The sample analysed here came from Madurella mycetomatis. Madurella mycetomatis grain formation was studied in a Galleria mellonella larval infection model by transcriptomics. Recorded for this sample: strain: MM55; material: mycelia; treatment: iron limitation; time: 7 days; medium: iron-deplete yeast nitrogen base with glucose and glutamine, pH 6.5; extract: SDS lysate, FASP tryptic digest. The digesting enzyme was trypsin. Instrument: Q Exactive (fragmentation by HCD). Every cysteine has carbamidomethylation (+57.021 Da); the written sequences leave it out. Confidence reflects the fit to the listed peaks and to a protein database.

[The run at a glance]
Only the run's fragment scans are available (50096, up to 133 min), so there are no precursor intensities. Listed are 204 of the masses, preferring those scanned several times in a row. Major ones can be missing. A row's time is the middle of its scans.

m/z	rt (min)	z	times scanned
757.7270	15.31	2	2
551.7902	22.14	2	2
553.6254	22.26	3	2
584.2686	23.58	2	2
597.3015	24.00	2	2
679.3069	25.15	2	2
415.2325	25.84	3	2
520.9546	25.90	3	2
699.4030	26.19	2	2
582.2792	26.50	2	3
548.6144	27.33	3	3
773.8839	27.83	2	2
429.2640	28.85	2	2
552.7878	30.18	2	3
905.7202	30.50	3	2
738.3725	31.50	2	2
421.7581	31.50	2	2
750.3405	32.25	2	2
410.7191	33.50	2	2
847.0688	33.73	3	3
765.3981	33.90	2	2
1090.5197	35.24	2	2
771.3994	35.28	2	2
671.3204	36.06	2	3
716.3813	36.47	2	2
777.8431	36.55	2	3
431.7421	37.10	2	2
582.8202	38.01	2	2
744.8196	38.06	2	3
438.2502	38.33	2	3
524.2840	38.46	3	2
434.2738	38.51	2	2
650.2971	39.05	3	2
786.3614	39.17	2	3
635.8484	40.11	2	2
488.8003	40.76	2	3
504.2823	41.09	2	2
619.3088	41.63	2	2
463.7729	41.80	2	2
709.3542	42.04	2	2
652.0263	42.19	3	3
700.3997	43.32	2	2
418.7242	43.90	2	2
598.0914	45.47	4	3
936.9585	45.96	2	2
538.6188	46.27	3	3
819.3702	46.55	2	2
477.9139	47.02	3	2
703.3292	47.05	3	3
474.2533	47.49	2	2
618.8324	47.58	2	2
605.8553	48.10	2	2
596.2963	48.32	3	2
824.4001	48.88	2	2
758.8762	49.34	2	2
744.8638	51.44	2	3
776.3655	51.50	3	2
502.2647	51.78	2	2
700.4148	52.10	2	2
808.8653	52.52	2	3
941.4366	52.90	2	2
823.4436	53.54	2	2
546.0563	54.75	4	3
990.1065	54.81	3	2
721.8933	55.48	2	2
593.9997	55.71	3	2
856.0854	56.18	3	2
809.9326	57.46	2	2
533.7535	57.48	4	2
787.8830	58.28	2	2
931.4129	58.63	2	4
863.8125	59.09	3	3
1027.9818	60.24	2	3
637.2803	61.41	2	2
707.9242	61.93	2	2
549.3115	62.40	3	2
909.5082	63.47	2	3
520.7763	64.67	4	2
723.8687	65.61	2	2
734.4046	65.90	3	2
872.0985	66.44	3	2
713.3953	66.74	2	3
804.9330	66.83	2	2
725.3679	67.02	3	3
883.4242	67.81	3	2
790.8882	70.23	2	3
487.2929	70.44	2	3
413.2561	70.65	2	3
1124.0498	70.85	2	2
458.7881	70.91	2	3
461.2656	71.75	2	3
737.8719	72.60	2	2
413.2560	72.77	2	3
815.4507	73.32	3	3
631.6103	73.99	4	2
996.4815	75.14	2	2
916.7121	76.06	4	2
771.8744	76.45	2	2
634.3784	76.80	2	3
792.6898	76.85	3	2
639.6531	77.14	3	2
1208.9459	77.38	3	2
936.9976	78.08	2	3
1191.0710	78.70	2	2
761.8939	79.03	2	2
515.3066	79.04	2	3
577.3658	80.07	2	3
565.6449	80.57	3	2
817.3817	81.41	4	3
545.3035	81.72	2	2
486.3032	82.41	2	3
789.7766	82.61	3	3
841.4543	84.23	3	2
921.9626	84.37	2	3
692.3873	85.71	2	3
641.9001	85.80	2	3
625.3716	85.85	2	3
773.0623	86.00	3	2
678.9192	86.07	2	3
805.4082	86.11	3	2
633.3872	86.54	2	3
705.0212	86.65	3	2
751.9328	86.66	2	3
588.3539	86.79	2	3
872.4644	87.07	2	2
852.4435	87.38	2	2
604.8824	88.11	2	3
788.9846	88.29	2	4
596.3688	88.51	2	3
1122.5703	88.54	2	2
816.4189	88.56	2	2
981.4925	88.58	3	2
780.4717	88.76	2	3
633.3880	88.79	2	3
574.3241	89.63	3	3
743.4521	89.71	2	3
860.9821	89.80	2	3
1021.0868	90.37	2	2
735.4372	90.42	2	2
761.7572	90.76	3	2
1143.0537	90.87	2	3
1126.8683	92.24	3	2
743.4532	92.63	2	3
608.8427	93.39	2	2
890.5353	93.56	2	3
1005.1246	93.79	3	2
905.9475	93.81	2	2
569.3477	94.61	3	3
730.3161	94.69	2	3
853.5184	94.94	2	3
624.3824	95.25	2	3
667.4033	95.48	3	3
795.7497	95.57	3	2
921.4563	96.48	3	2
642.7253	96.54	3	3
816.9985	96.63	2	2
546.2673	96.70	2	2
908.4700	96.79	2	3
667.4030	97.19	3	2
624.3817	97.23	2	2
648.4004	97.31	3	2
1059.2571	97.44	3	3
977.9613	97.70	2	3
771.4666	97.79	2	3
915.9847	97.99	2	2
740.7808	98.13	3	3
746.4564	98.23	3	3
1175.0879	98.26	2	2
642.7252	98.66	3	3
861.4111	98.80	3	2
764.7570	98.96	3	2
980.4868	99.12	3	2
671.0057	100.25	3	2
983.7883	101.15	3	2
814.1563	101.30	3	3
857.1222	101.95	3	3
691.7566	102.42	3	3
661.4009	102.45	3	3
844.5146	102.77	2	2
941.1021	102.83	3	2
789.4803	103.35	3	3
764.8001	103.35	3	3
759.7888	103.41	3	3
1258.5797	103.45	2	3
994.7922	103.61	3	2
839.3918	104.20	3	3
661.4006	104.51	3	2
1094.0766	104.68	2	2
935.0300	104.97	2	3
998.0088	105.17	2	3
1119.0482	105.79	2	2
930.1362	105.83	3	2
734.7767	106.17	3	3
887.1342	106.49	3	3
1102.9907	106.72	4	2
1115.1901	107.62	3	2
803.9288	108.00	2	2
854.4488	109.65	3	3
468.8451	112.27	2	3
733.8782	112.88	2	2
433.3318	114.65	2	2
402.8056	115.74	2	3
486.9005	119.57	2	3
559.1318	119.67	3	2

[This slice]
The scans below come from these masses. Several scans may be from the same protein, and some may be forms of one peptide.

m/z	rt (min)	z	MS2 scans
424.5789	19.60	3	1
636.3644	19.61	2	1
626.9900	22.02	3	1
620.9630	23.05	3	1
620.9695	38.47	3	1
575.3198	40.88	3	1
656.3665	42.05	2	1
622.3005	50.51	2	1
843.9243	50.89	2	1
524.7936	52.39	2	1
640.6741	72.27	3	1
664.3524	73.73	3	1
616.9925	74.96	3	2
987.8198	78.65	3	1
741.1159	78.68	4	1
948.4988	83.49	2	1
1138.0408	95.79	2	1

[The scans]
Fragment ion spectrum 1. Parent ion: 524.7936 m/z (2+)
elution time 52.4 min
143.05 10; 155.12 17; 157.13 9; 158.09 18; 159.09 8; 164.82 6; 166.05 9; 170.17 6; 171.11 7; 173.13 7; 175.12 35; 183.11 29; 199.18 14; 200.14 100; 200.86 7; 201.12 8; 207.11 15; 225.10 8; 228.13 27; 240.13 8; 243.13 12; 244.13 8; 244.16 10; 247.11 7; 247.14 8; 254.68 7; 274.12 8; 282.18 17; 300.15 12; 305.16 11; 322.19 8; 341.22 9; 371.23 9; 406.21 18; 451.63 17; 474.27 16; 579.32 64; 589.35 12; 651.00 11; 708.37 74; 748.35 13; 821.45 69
Match: NLLEGVTFR, high
Protein: Phosphoacetylglucosamine mutase (MMYC01_202343, A0A175WE09)
Peaks accounted for: y1-NH3 = 158.09 | internal VT-CO = 173.13 | y1 = 175.12 | internal VT-H2O = 183.11 | a2 = 200.14 | internal VT = 201.12 | b2 = 228.13 | internal LE = 243.13 | internal LEG = 300.15 | y2-NH3 = 305.16 | y2 = 322.19 | b3 = 341.22 | y3-NH3 = 406.21 | y5 = 579.32 | y6 = 708.37 | y7 = 821.45

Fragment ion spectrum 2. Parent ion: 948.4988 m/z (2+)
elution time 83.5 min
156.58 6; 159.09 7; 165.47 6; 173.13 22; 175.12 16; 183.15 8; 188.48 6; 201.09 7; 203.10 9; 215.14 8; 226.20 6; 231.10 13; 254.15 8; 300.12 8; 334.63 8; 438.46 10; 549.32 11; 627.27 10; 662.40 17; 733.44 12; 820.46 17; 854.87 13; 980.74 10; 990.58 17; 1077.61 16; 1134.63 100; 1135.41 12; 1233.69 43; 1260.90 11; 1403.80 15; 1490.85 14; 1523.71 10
Match: TESSSGLVGSGLSAIGGLFR picked at isotope +1, high
Protein: Signal recognition particle receptor subunit alpha homolog (MMYC01_206521, A0A175W125)
Peaks accounted for: y1 = 175.12 | a2 = 203.10 | b2 = 231.10 | b3-H2O = 300.12 | y5 = 549.32 | y6 = 662.40 | y7 = 733.44 | y8 = 820.46 | y10 = 990.58 | y11 = 1077.61 | y12 = 1134.63 | y13 = 1233.69 | y15 = 1403.80 | y16 = 1490.85

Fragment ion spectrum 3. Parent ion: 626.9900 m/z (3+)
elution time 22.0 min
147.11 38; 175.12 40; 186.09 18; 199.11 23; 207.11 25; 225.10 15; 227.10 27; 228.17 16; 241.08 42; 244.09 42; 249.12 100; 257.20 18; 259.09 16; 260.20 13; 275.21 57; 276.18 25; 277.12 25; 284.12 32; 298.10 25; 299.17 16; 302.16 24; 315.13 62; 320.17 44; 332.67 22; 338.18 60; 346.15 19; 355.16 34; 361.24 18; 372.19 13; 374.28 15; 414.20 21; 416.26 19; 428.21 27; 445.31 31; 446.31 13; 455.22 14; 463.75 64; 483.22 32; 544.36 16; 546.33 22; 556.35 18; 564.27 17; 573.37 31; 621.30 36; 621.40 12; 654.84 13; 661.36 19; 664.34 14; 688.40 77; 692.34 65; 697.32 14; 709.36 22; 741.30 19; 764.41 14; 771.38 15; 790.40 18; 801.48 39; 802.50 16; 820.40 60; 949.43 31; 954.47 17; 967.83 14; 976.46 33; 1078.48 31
Match: LSHPEGAQEEIDQAVKK, high
Protein: Phosphoacetylglucosamine mutase (MMYC01_202343, A0A175WE09)
Peaks accounted for: y1 = 147.11 | y2-H2O = 257.20 | y2 = 275.21 | internal PEG = 284.12 | internal QAV = 299.17 | internal DQA = 315.13 | b3-H2O = 320.17 | b3 = 338.18 | internal PEGA = 355.16 | y3 = 374.28 | internal DQAV = 414.20 | internal IDQA = 428.21 | y4 = 445.31 | internal PEGAQ = 483.22 | y5-NH3 = 556.35 | b5 = 564.27 | y5 = 573.37 | b6 = 621.30 | a7 = 664.34 | y6 = 688.40 | b7 = 692.34 | y14^2 = 771.38 | y7 = 801.48 | b8 = 820.40 | b9 = 949.43 | b10 = 1078.48

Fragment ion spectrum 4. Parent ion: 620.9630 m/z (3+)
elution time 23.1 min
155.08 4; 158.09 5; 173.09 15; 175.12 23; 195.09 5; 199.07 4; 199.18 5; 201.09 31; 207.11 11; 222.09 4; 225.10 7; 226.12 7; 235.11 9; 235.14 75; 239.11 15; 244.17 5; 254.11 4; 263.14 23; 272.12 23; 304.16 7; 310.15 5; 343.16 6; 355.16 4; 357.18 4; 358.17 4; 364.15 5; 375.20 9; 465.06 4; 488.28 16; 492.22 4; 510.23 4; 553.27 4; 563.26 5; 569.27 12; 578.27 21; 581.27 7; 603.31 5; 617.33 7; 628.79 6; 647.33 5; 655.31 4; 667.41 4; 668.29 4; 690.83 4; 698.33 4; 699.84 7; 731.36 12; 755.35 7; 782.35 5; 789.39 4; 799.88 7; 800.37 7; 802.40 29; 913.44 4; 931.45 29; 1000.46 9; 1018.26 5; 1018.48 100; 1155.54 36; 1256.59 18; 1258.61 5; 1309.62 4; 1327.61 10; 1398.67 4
Match: VYAEAATHSEANELAER, high
Protein: Phosphoacetylglucosamine mutase (MMYC01_202343, A0A175WE09)
Peaks accounted for: internal AT-H2O = 155.08 | y1-NH3 = 158.09 | internal AT = 173.09 | y1 = 175.12 | internal AE = 201.09 | internal YA-CO = 207.11 | internal HS = 225.10 | internal YA = 235.11 | a2 = 235.14 | internal TH = 239.11 | internal AEA-H2O = 254.11 | b2 = 263.14 | internal AEA = 272.12 | y2 = 304.16 | internal ATH = 310.15 | internal AEAA = 343.16 | y6-H2O^2 = 357.18 | y3-NH3 = 358.17 | y3 = 375.20 | y4 = 488.28 | y10-H2O^2 = 569.27 | y10^2 = 578.27 | y5 = 617.33 | y11^2 = 628.79 | y12-H2O^2 = 655.31 | y13-H2O^2 = 690.83 | y13^2 = 699.84 | y6 = 731.36 | y14-H2O^2 = 755.35 | y15^2 = 799.88 | y7 = 802.40 | y8-H2O = 913.44 | y8 = 931.45 | y9-H2O = 1000.46 | y9 = 1018.48 | y10 = 1155.54 | y11 = 1256.59 | y12-H2O = 1309.62 | y12 = 1327.61 | y13 = 1398.67

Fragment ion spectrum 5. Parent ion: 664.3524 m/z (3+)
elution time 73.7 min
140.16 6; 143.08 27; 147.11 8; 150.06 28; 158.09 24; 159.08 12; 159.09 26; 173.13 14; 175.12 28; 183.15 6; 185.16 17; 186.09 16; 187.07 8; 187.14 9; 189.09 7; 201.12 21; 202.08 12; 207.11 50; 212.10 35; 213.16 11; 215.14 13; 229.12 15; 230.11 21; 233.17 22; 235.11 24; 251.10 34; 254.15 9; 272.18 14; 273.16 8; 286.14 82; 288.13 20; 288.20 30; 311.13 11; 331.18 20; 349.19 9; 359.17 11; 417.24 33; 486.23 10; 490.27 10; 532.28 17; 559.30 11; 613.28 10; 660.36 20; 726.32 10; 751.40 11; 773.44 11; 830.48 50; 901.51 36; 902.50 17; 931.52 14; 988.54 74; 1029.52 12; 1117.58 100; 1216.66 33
Match: AASFIGDLVESAGLKDELR, high
Protein: Phosphoacetylglucosamine mutase (MMYC01_202343, A0A175WE09)
Peaks accounted for: b2 = 143.08 | y1-NH3 = 158.09 | internal AS = 159.08 | y1 = 175.12 | internal LV-CO = 185.16 | internal DL-CO = 201.12 | internal SF-CO = 207.11 | b3-H2O = 212.10 | internal LV = 213.16 | internal DL = 229.12 | b3 = 230.11 | internal SF = 235.11 | internal IGD = 286.14 | y2 = 288.20 | b4-H2O = 359.17 | y3 = 417.24 | b5 = 490.27 | y4 = 532.28 | y10^2 = 559.30 | y5 = 660.36 | y14^2 = 751.40 | y6 = 773.44 | y7 = 830.48 | y8 = 901.51 | y9 = 988.54 | y10 = 1117.58 | y11 = 1216.66

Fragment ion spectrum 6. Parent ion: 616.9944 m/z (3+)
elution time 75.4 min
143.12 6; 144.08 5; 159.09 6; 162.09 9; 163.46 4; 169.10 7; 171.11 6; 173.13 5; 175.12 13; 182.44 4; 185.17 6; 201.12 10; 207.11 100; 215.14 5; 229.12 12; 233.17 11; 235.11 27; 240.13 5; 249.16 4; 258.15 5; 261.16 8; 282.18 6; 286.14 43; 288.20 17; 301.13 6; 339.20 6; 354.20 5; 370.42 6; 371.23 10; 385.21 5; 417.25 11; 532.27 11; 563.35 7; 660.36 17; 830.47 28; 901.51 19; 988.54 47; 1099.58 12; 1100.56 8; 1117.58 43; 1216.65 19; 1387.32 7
Against scan 5, this peptide measures about 142.07 Da lighter. The peaks in common include scan 5's y3, y4, y5, y7, y8, y9, y10 and y11.
Match: SFIGDLVESAGLKDELR, high
Protein: Phosphoacetylglucosamine mutase (MMYC01_202343, A0A175WE09)
Peaks accounted for: internal IG-CO = 143.12 | internal IG = 171.11 | y1 = 175.12 | internal DL-CO = 201.12 | a2 = 207.11 | internal DL = 229.12 | internal FI-CO = 233.17 | b2 = 235.11 | internal FI = 261.16 | internal IGD = 286.14 | y2 = 288.20 | internal GDLV = 385.21 | y3 = 417.25 | y4 = 532.27 | y5 = 660.36 | y7 = 830.47 | y8 = 901.51 | y9 = 988.54 | y10-H2O = 1099.58 | y10-NH3 = 1100.56 | y10 = 1117.58 | y11 = 1216.65

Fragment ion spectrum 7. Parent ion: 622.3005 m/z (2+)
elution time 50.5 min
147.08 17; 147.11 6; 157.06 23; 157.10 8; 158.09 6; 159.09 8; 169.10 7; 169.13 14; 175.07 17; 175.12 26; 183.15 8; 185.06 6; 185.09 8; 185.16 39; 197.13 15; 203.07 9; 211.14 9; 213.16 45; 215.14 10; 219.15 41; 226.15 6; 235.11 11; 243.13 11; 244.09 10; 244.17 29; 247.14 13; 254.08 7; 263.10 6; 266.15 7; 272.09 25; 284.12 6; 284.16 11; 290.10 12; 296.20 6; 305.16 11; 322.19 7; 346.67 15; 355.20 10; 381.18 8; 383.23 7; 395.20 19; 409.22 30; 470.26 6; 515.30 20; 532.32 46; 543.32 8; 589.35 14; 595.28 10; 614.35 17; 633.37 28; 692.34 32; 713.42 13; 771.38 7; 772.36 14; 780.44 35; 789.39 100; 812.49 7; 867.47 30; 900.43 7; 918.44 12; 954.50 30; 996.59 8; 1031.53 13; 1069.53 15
Match: LTPASSGDEGPGR, low
Protein: Signal recognition particle receptor subunit alpha homolog (MMYC01_206521, A0A175W125), if the peptide is right
Peaks accounted for: y1-NH3 = 158.09 | y1 = 175.12 | b2-H2O = 197.13 | b2 = 215.14 | b4 = 383.23 | b5 = 470.26
Looks chimeric with: VLLEPPADFSR [z=2] - b2 = 213.16 | y3 = 409.22 | y5 = 595.28 | y6 = 692.34 | y7 = 789.39

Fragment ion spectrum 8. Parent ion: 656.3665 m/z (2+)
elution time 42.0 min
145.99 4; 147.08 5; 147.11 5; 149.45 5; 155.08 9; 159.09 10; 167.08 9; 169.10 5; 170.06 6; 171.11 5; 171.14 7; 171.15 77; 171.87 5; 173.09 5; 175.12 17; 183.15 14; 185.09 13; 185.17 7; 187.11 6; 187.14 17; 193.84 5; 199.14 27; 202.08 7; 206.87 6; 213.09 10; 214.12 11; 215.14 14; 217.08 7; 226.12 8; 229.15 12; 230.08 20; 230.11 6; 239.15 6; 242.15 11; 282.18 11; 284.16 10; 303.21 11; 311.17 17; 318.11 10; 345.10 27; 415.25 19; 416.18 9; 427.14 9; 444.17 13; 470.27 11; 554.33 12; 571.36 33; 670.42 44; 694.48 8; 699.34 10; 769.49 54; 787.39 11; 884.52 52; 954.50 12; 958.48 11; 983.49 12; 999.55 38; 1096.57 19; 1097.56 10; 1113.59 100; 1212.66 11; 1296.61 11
Match: VVNDDVVRPSVL, high
Protein: Phosphoacetylglucosamine mutase (MMYC01_202343, A0A175WE09)
Peaks accounted for: internal PS-H2O = 167.08 | internal SV-H2O = 169.10 | a2 = 171.15 | internal PS = 185.09 | internal SV = 187.11 | b2 = 199.14 | internal ND-CO = 202.08 | internal VN = 214.12 | internal ND = 230.08 | internal PSV = 284.16 | internal NDD = 345.10 | y4 = 415.25 | internal VNDD = 444.17 | internal DVVR = 470.27 | y5-NH3 = 554.33 | y5 = 571.36 | y6 = 670.42 | y7 = 769.49 | y8 = 884.52 | y9 = 999.55 | y10-NH3 = 1096.57 | y10 = 1113.59 | y11 = 1212.66

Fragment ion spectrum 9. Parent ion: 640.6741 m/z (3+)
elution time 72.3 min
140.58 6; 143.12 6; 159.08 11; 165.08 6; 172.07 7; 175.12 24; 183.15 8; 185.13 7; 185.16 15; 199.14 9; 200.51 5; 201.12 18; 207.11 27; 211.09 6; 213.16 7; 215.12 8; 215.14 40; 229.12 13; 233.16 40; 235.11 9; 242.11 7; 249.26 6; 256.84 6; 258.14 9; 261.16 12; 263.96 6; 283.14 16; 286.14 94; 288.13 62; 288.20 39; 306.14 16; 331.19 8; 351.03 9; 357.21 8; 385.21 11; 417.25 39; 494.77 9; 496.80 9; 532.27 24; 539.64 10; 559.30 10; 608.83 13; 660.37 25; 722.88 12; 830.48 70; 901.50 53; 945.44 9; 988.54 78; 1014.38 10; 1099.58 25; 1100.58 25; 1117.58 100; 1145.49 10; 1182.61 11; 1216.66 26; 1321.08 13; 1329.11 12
Relative to scan 5, the neutral mass is about 71.03 Da lighter. The peaks in common include that scan's y4, y5, y7, y8, y9, y10, y10^2 and y11. Shifted by that mass: that scan's b3 to 159.08 (b2 here).
Match: ASFIGDLVESAGLKDELR, high
Protein: Phosphoacetylglucosamine mutase (MMYC01_202343, A0A175WE09)
Peaks accounted for: b2 = 159.08 | y1 = 175.12 | internal LV-CO = 185.16 | internal DL-CO = 201.12 | internal SF-CO = 207.11 | internal LV = 213.16 | internal DL = 229.12 | internal FI-CO = 233.16 | internal SF = 235.11 | internal FI = 261.16 | internal IGD = 286.14 | b3-H2O = 288.13 | y2 = 288.20 | b3 = 306.14 | internal LKD = 357.21 | internal GDLV = 385.21 | y3 = 417.25 | y9^2 = 494.77 | y4 = 532.27 | y10^2 = 559.30 | y11^2 = 608.83 | y5 = 660.37 | y13^2 = 722.88 | y7 = 830.48 | y8 = 901.50 | y9 = 988.54 | y10-H2O = 1099.58 | y10-H2O 13C = 1100.58 | y10 = 1117.58 | y11 = 1216.66

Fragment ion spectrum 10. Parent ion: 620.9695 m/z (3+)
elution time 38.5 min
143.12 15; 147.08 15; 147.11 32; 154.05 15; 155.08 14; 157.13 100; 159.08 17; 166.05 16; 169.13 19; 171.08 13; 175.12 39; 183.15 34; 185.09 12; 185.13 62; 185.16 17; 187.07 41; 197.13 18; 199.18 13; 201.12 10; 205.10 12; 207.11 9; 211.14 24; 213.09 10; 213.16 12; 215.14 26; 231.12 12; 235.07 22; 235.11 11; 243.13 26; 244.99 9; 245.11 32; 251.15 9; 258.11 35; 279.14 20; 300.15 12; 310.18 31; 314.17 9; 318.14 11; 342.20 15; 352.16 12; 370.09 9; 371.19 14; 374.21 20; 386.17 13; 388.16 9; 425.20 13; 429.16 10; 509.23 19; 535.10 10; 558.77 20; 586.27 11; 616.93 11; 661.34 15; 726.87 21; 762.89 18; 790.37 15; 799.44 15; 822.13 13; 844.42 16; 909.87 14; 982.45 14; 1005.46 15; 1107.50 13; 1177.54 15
Match: ALADALEATNTEHVDYK, high
Protein: Phosphoacetylglucosamine mutase (MMYC01_202343, A0A175WE09)
Peaks accounted for: y2-NH3^2 = 147.08 | y1 = 147.11 | a2 = 157.13 | b2 = 185.13 | internal ADA = 258.11 | internal LAD = 300.15 | y2 = 310.18 | internal ALE = 314.17 | internal HVD = 352.16 | b4 = 371.19 | y3 = 425.20 | y5 = 661.34 | y6 = 790.37 | y8 = 1005.46 | y10 = 1177.54

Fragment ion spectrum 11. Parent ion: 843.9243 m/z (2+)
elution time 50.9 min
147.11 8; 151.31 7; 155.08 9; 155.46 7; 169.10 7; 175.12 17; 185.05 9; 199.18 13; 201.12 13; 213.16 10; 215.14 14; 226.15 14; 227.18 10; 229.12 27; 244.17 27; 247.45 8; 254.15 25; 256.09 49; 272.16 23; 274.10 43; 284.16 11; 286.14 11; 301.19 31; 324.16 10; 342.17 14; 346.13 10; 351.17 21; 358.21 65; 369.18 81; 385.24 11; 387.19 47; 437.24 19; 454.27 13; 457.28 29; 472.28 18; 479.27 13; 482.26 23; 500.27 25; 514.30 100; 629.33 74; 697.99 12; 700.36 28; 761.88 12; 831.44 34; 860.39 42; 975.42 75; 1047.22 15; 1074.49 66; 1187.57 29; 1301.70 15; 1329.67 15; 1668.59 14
Match: IDGTLLVDCAN[Deamidated]GVGGPK, high
Protein: Phosphoacetylglucosamine mutase (MMYC01_202343, A0A175WE09)
Peaks accounted for: y1 = 147.11 | internal GP = 155.08 | internal LL-CO = 199.18 | a2 = 201.12 | internal LV = 213.16 | internal TL = 215.14 | y2-H2O = 226.15 | internal LL = 227.18 | b2 = 229.12 | y2 = 244.17 | internal GTL-H2O = 254.15 | internal DGT-H2O = 256.09 | internal GTL = 272.16 | internal DGT = 274.10 | y3-NH3 = 284.16 | b3 = 286.14 | y3 = 301.19 | y4 = 358.21 | b4-H2O = 369.18 | internal GTLL = 385.24 | b4 = 387.19 | y5 = 457.28 | a5 = 472.28 | b5-H2O = 482.26 | b5 = 500.27 | y6 = 514.30 | y7 = 629.33 | y8 = 700.36 | y9 = 860.39 | y10 = 975.42 | y11 = 1074.49 | y12 = 1187.57

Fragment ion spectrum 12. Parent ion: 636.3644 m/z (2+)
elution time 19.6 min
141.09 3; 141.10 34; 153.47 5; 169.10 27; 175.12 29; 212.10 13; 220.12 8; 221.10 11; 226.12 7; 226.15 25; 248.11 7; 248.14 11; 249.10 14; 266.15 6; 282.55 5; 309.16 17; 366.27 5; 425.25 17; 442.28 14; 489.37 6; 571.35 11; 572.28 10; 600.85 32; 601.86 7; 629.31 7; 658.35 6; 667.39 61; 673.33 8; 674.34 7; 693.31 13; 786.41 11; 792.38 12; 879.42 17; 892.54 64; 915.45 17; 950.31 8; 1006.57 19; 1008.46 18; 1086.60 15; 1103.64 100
Match: APPNPKPQPGLR, high
Protein: Phosphoacetylglucosamine mutase (MMYC01_202343, A0A175WE09)
Peaks accounted for: a2 = 141.10 | b2 = 169.10 | y1 = 175.12 | internal PN = 212.10 | internal PQ = 226.12 | internal PK = 226.15 | b3-H2O = 248.14 | b3 = 266.15 | internal PPN = 309.16 | y4-NH3 = 425.25 | y4 = 442.28 | y11^2 = 600.85 | y6 = 667.39 | y8 = 892.54 | y9 = 1006.57 | y10-NH3 = 1086.60 | y10 = 1103.64

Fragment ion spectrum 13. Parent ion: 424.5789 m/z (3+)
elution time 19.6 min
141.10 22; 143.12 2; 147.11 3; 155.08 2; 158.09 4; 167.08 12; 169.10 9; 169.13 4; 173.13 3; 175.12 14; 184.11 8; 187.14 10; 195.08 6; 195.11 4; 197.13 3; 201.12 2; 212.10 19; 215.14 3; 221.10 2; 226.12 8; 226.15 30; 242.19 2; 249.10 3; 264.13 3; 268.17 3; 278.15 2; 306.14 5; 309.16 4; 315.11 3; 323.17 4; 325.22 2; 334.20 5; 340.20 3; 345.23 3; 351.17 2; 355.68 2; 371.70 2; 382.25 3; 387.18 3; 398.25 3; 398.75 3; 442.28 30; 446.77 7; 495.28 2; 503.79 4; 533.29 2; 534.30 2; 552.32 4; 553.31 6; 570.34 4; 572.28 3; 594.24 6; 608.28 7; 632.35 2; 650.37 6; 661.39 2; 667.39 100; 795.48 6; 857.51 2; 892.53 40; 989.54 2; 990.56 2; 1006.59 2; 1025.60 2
The same neutral mass as scan 12, at another charge and at about the same time. The peaks in common include that scan's b2, y1, y4, y6 and y8.
Match: APPNPKPQPGLR, high
Protein: Phosphoacetylglucosamine mutase (MMYC01_202343, A0A175WE09)
Peaks accounted for: a2 = 141.10 | internal PG = 155.08 | y1-NH3 = 158.09 | b2 = 169.10 | y1 = 175.12 | internal PN-CO = 184.11 | internal PP = 195.11 | internal PN = 212.10 | internal PQ = 226.12 | internal PK = 226.15 | internal PGL = 268.17 | internal PPN = 309.16 | internal PQP = 323.17 | y6^2 = 334.20 | internal NPK = 340.20 | y3 = 345.23 | y7^2 = 398.25 | y7^2 13C = 398.75 | y4 = 442.28 | y8^2 = 446.77 | y9-NH3^2 = 495.28 | y9^2 = 503.79 | internal PPNPK = 534.30 | y10^2 = 552.32 | y5-NH3 = 553.31 | y5 = 570.34 | y6 = 667.39 | y7 = 795.48 | y8 = 892.53
Looks chimeric with: TLESLKPAPVKKEEK [z=4] - y1 = 147.11 | b2 = 215.14 | y4 = 533.29 | y5 = 661.39 | y7 = 857.51 | y9 = 1025.60

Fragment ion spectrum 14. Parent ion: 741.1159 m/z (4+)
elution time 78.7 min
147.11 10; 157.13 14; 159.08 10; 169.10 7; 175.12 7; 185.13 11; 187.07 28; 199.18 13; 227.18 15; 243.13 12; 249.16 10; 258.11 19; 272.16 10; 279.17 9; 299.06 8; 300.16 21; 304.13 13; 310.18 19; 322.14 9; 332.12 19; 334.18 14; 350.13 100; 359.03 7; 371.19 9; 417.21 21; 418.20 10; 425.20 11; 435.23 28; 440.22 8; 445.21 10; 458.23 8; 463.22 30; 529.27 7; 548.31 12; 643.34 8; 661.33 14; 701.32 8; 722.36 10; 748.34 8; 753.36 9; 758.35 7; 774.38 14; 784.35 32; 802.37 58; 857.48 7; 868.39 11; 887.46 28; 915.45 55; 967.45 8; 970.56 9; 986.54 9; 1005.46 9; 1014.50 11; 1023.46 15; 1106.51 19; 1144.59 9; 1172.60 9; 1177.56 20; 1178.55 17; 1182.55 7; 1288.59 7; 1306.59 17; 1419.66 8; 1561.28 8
Compared with scan 10, this peptide measures about 1100.55 Da heavier. The peaks in common include that scan's y1, y2, y3, y5, y8 and y10.
Match: DTRPSGSTLVSALADALEATNTEHVDYK, high
Protein: Phosphoacetylglucosamine mutase (MMYC01_202343, A0A175WE09)
Peaks accounted for: y1 = 147.11 | internal ADA = 258.11 | internal SAL = 272.16 | y2 = 310.18 | internal ALAD = 371.19 | y3 = 425.20 | b9^2 = 458.23 | b13^2 = 643.34 | y5 = 661.33 | b7 = 701.32 | a8 = 774.38 | b8-H2O = 784.35 | b8 = 802.37 | b9 = 915.45 | y8 = 1005.46 | y9 = 1106.51 | a12 = 1144.59 | b12 = 1172.60 | y10 = 1177.56 | y11-H2O = 1288.59 | y11 = 1306.59 | y12 = 1419.66

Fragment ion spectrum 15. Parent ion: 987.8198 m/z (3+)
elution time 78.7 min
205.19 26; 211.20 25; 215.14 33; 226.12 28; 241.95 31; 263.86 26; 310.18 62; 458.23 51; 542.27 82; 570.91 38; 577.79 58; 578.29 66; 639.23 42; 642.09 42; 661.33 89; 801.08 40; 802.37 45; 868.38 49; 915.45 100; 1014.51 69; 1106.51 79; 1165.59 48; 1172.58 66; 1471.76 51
The same neutral mass as scan 14, at another charge and at about the same time. Recurring here: that scan's b8, b9, b9^2, b12, y2, y5 and y9.
Match: DTRPSGSTLVSALADALEATNTEHVDYK, fairly high
Protein: Phosphoacetylglucosamine mutase (MMYC01_202343, A0A175WE09)
Peaks accounted for: internal TL = 215.14 | y2 = 310.18 | b9^2 = 458.23 | b11-H2O^2 = 542.27 | b12-H2O^2 = 577.79 | b12-NH3^2 = 578.29 | y5 = 661.33 | b8 = 802.37 | b9 = 915.45 | b10 = 1014.51 | y9 = 1106.51 | y22-H2O^2 = 1165.59 | b12 = 1172.58

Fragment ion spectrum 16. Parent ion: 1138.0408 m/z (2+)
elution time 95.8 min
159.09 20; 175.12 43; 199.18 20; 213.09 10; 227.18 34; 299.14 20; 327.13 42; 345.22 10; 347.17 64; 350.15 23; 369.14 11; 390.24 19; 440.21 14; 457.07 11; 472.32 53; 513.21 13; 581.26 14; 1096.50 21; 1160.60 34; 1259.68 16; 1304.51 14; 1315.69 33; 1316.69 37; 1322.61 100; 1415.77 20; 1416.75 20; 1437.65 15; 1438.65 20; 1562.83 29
Match: LIYYWVDPESGFVMLDGDR, fairly high
Protein: Phosphoacetylglucosamine mutase (MMYC01_202343, A0A175WE09)
Peaks accounted for: imm(W) = 159.09 | y1 = 175.12 | a2 = 199.18 | internal DP = 213.09 | b2 = 227.18 | y3 = 347.17 | internal YW = 350.15 | b3 = 390.24 | internal YYW = 513.21 | y10 = 1096.50 | y12 = 1322.61

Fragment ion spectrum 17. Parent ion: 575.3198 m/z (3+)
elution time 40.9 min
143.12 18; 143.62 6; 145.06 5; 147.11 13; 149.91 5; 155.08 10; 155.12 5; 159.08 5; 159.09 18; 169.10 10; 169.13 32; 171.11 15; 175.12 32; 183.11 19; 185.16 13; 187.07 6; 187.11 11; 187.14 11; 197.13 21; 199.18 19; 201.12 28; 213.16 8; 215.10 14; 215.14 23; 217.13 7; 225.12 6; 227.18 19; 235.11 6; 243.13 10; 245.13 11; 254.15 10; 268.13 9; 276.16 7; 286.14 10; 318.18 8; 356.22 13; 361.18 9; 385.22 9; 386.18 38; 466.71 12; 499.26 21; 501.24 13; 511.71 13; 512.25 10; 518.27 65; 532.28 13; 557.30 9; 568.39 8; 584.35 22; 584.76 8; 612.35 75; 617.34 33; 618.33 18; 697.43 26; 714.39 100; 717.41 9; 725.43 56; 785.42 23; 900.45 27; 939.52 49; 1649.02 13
Match: GRGDILLVDAPVSGGAAR, high
Protein: 3-hydroxyisobutyrate dehydrogenase, mitochondrial (MMYC01_202700, A0A175WA69)
Peaks accounted for: internal SG = 145.06 | internal DA-CO = 159.08 | internal AP = 169.10 | internal PV-CO = 169.13 | y1 = 175.12 | internal LV-CO = 185.16 | internal DA = 187.07 | internal VS = 187.11 | internal PV = 197.13 | internal IL-CO = 199.18 | internal LV = 213.16 | internal VD = 215.10 | internal IL = 227.18 | b4 = 386.18 | b5 = 499.26 | y6-NH3 = 501.24 | y6 = 518.27 | a6 = 584.35 | b6 = 612.35 | y7 = 617.34 | a7 = 697.43 | y8 = 714.39 | b7 = 725.43 | y9 = 785.42 | y10 = 900.45 | b9 = 939.52

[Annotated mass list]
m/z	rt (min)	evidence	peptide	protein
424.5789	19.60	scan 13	APPNPKPQPGLR	Phosphoacetylglucosamine mutase (A0A175WE09)
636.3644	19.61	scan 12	APPNPKPQPGLR	Phosphoacetylglucosamine mutase (A0A175WE09)
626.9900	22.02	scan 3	LSHPEGAQEEIDQAVKK	Phosphoacetylglucosamine mutase (A0A175WE09)
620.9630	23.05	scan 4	VYAEAATHSEANELAER	Phosphoacetylglucosamine mutase (A0A175WE09)
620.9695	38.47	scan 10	ALADALEATNTEHVDYK	Phosphoacetylglucosamine mutase (A0A175WE09)
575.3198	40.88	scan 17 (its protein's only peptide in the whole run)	GRGDILLVDAPVSGGAAR	3-hydroxyisobutyrate dehydrogenase, mitochondrial (A0A175WA69) (rests on one peptide)
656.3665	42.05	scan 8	VVNDDVVRPSVL	Phosphoacetylglucosamine mutase (A0A175WE09)
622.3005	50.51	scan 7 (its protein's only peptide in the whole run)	LTPASSGDEGPGR (only a guess)	Signal recognition particle receptor subunit alpha homolog (A0A175W125), if the peptide is right (rests on one peptide)
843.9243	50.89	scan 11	IDGTLLVDCAN[Deamidated]GVGGPK	Phosphoacetylglucosamine mutase (A0A175WE09)
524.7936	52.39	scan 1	NLLEGVTFR	Phosphoacetylglucosamine mutase (A0A175WE09)
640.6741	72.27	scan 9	ASFIGDLVESAGLKDELR	Phosphoacetylglucosamine mutase (A0A175WE09)
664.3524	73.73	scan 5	AASFIGDLVESAGLKDELR	Phosphoacetylglucosamine mutase (A0A175WE09)
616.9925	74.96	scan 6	SFIGDLVESAGLKDELR	Phosphoacetylglucosamine mutase (A0A175WE09)
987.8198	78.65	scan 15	DTRPSGSTLVSALADALEATNTEHVDYK	Phosphoacetylglucosamine mutase (A0A175WE09)
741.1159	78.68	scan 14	DTRPSGSTLVSALADALEATNTEHVDYK	Phosphoacetylglucosamine mutase (A0A175WE09)
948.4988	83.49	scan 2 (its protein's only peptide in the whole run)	TESSSGLVGSGLSAIGGLFR picked at isotope +1	Signal recognition particle receptor subunit alpha homolog (A0A175W125) (rests on one peptide)
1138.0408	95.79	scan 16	LIYYWVDPESGFVMLDGDR	Phosphoacetylglucosamine mutase (A0A175WE09)

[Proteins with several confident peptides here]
- Scans 1, 3, 4, 5, 6, 8, 9, 10, 11, 12, 13, 14, 15 and 16: 12 peptides of Phosphoacetylglucosamine mutase (MMYC01_202343, A0A175WE09). These scans cover residues 38-46, 135-162, 210-226, 245-256, 271-282, 293-311, 316-334, 483-499 and 518-534 of its 545 residues.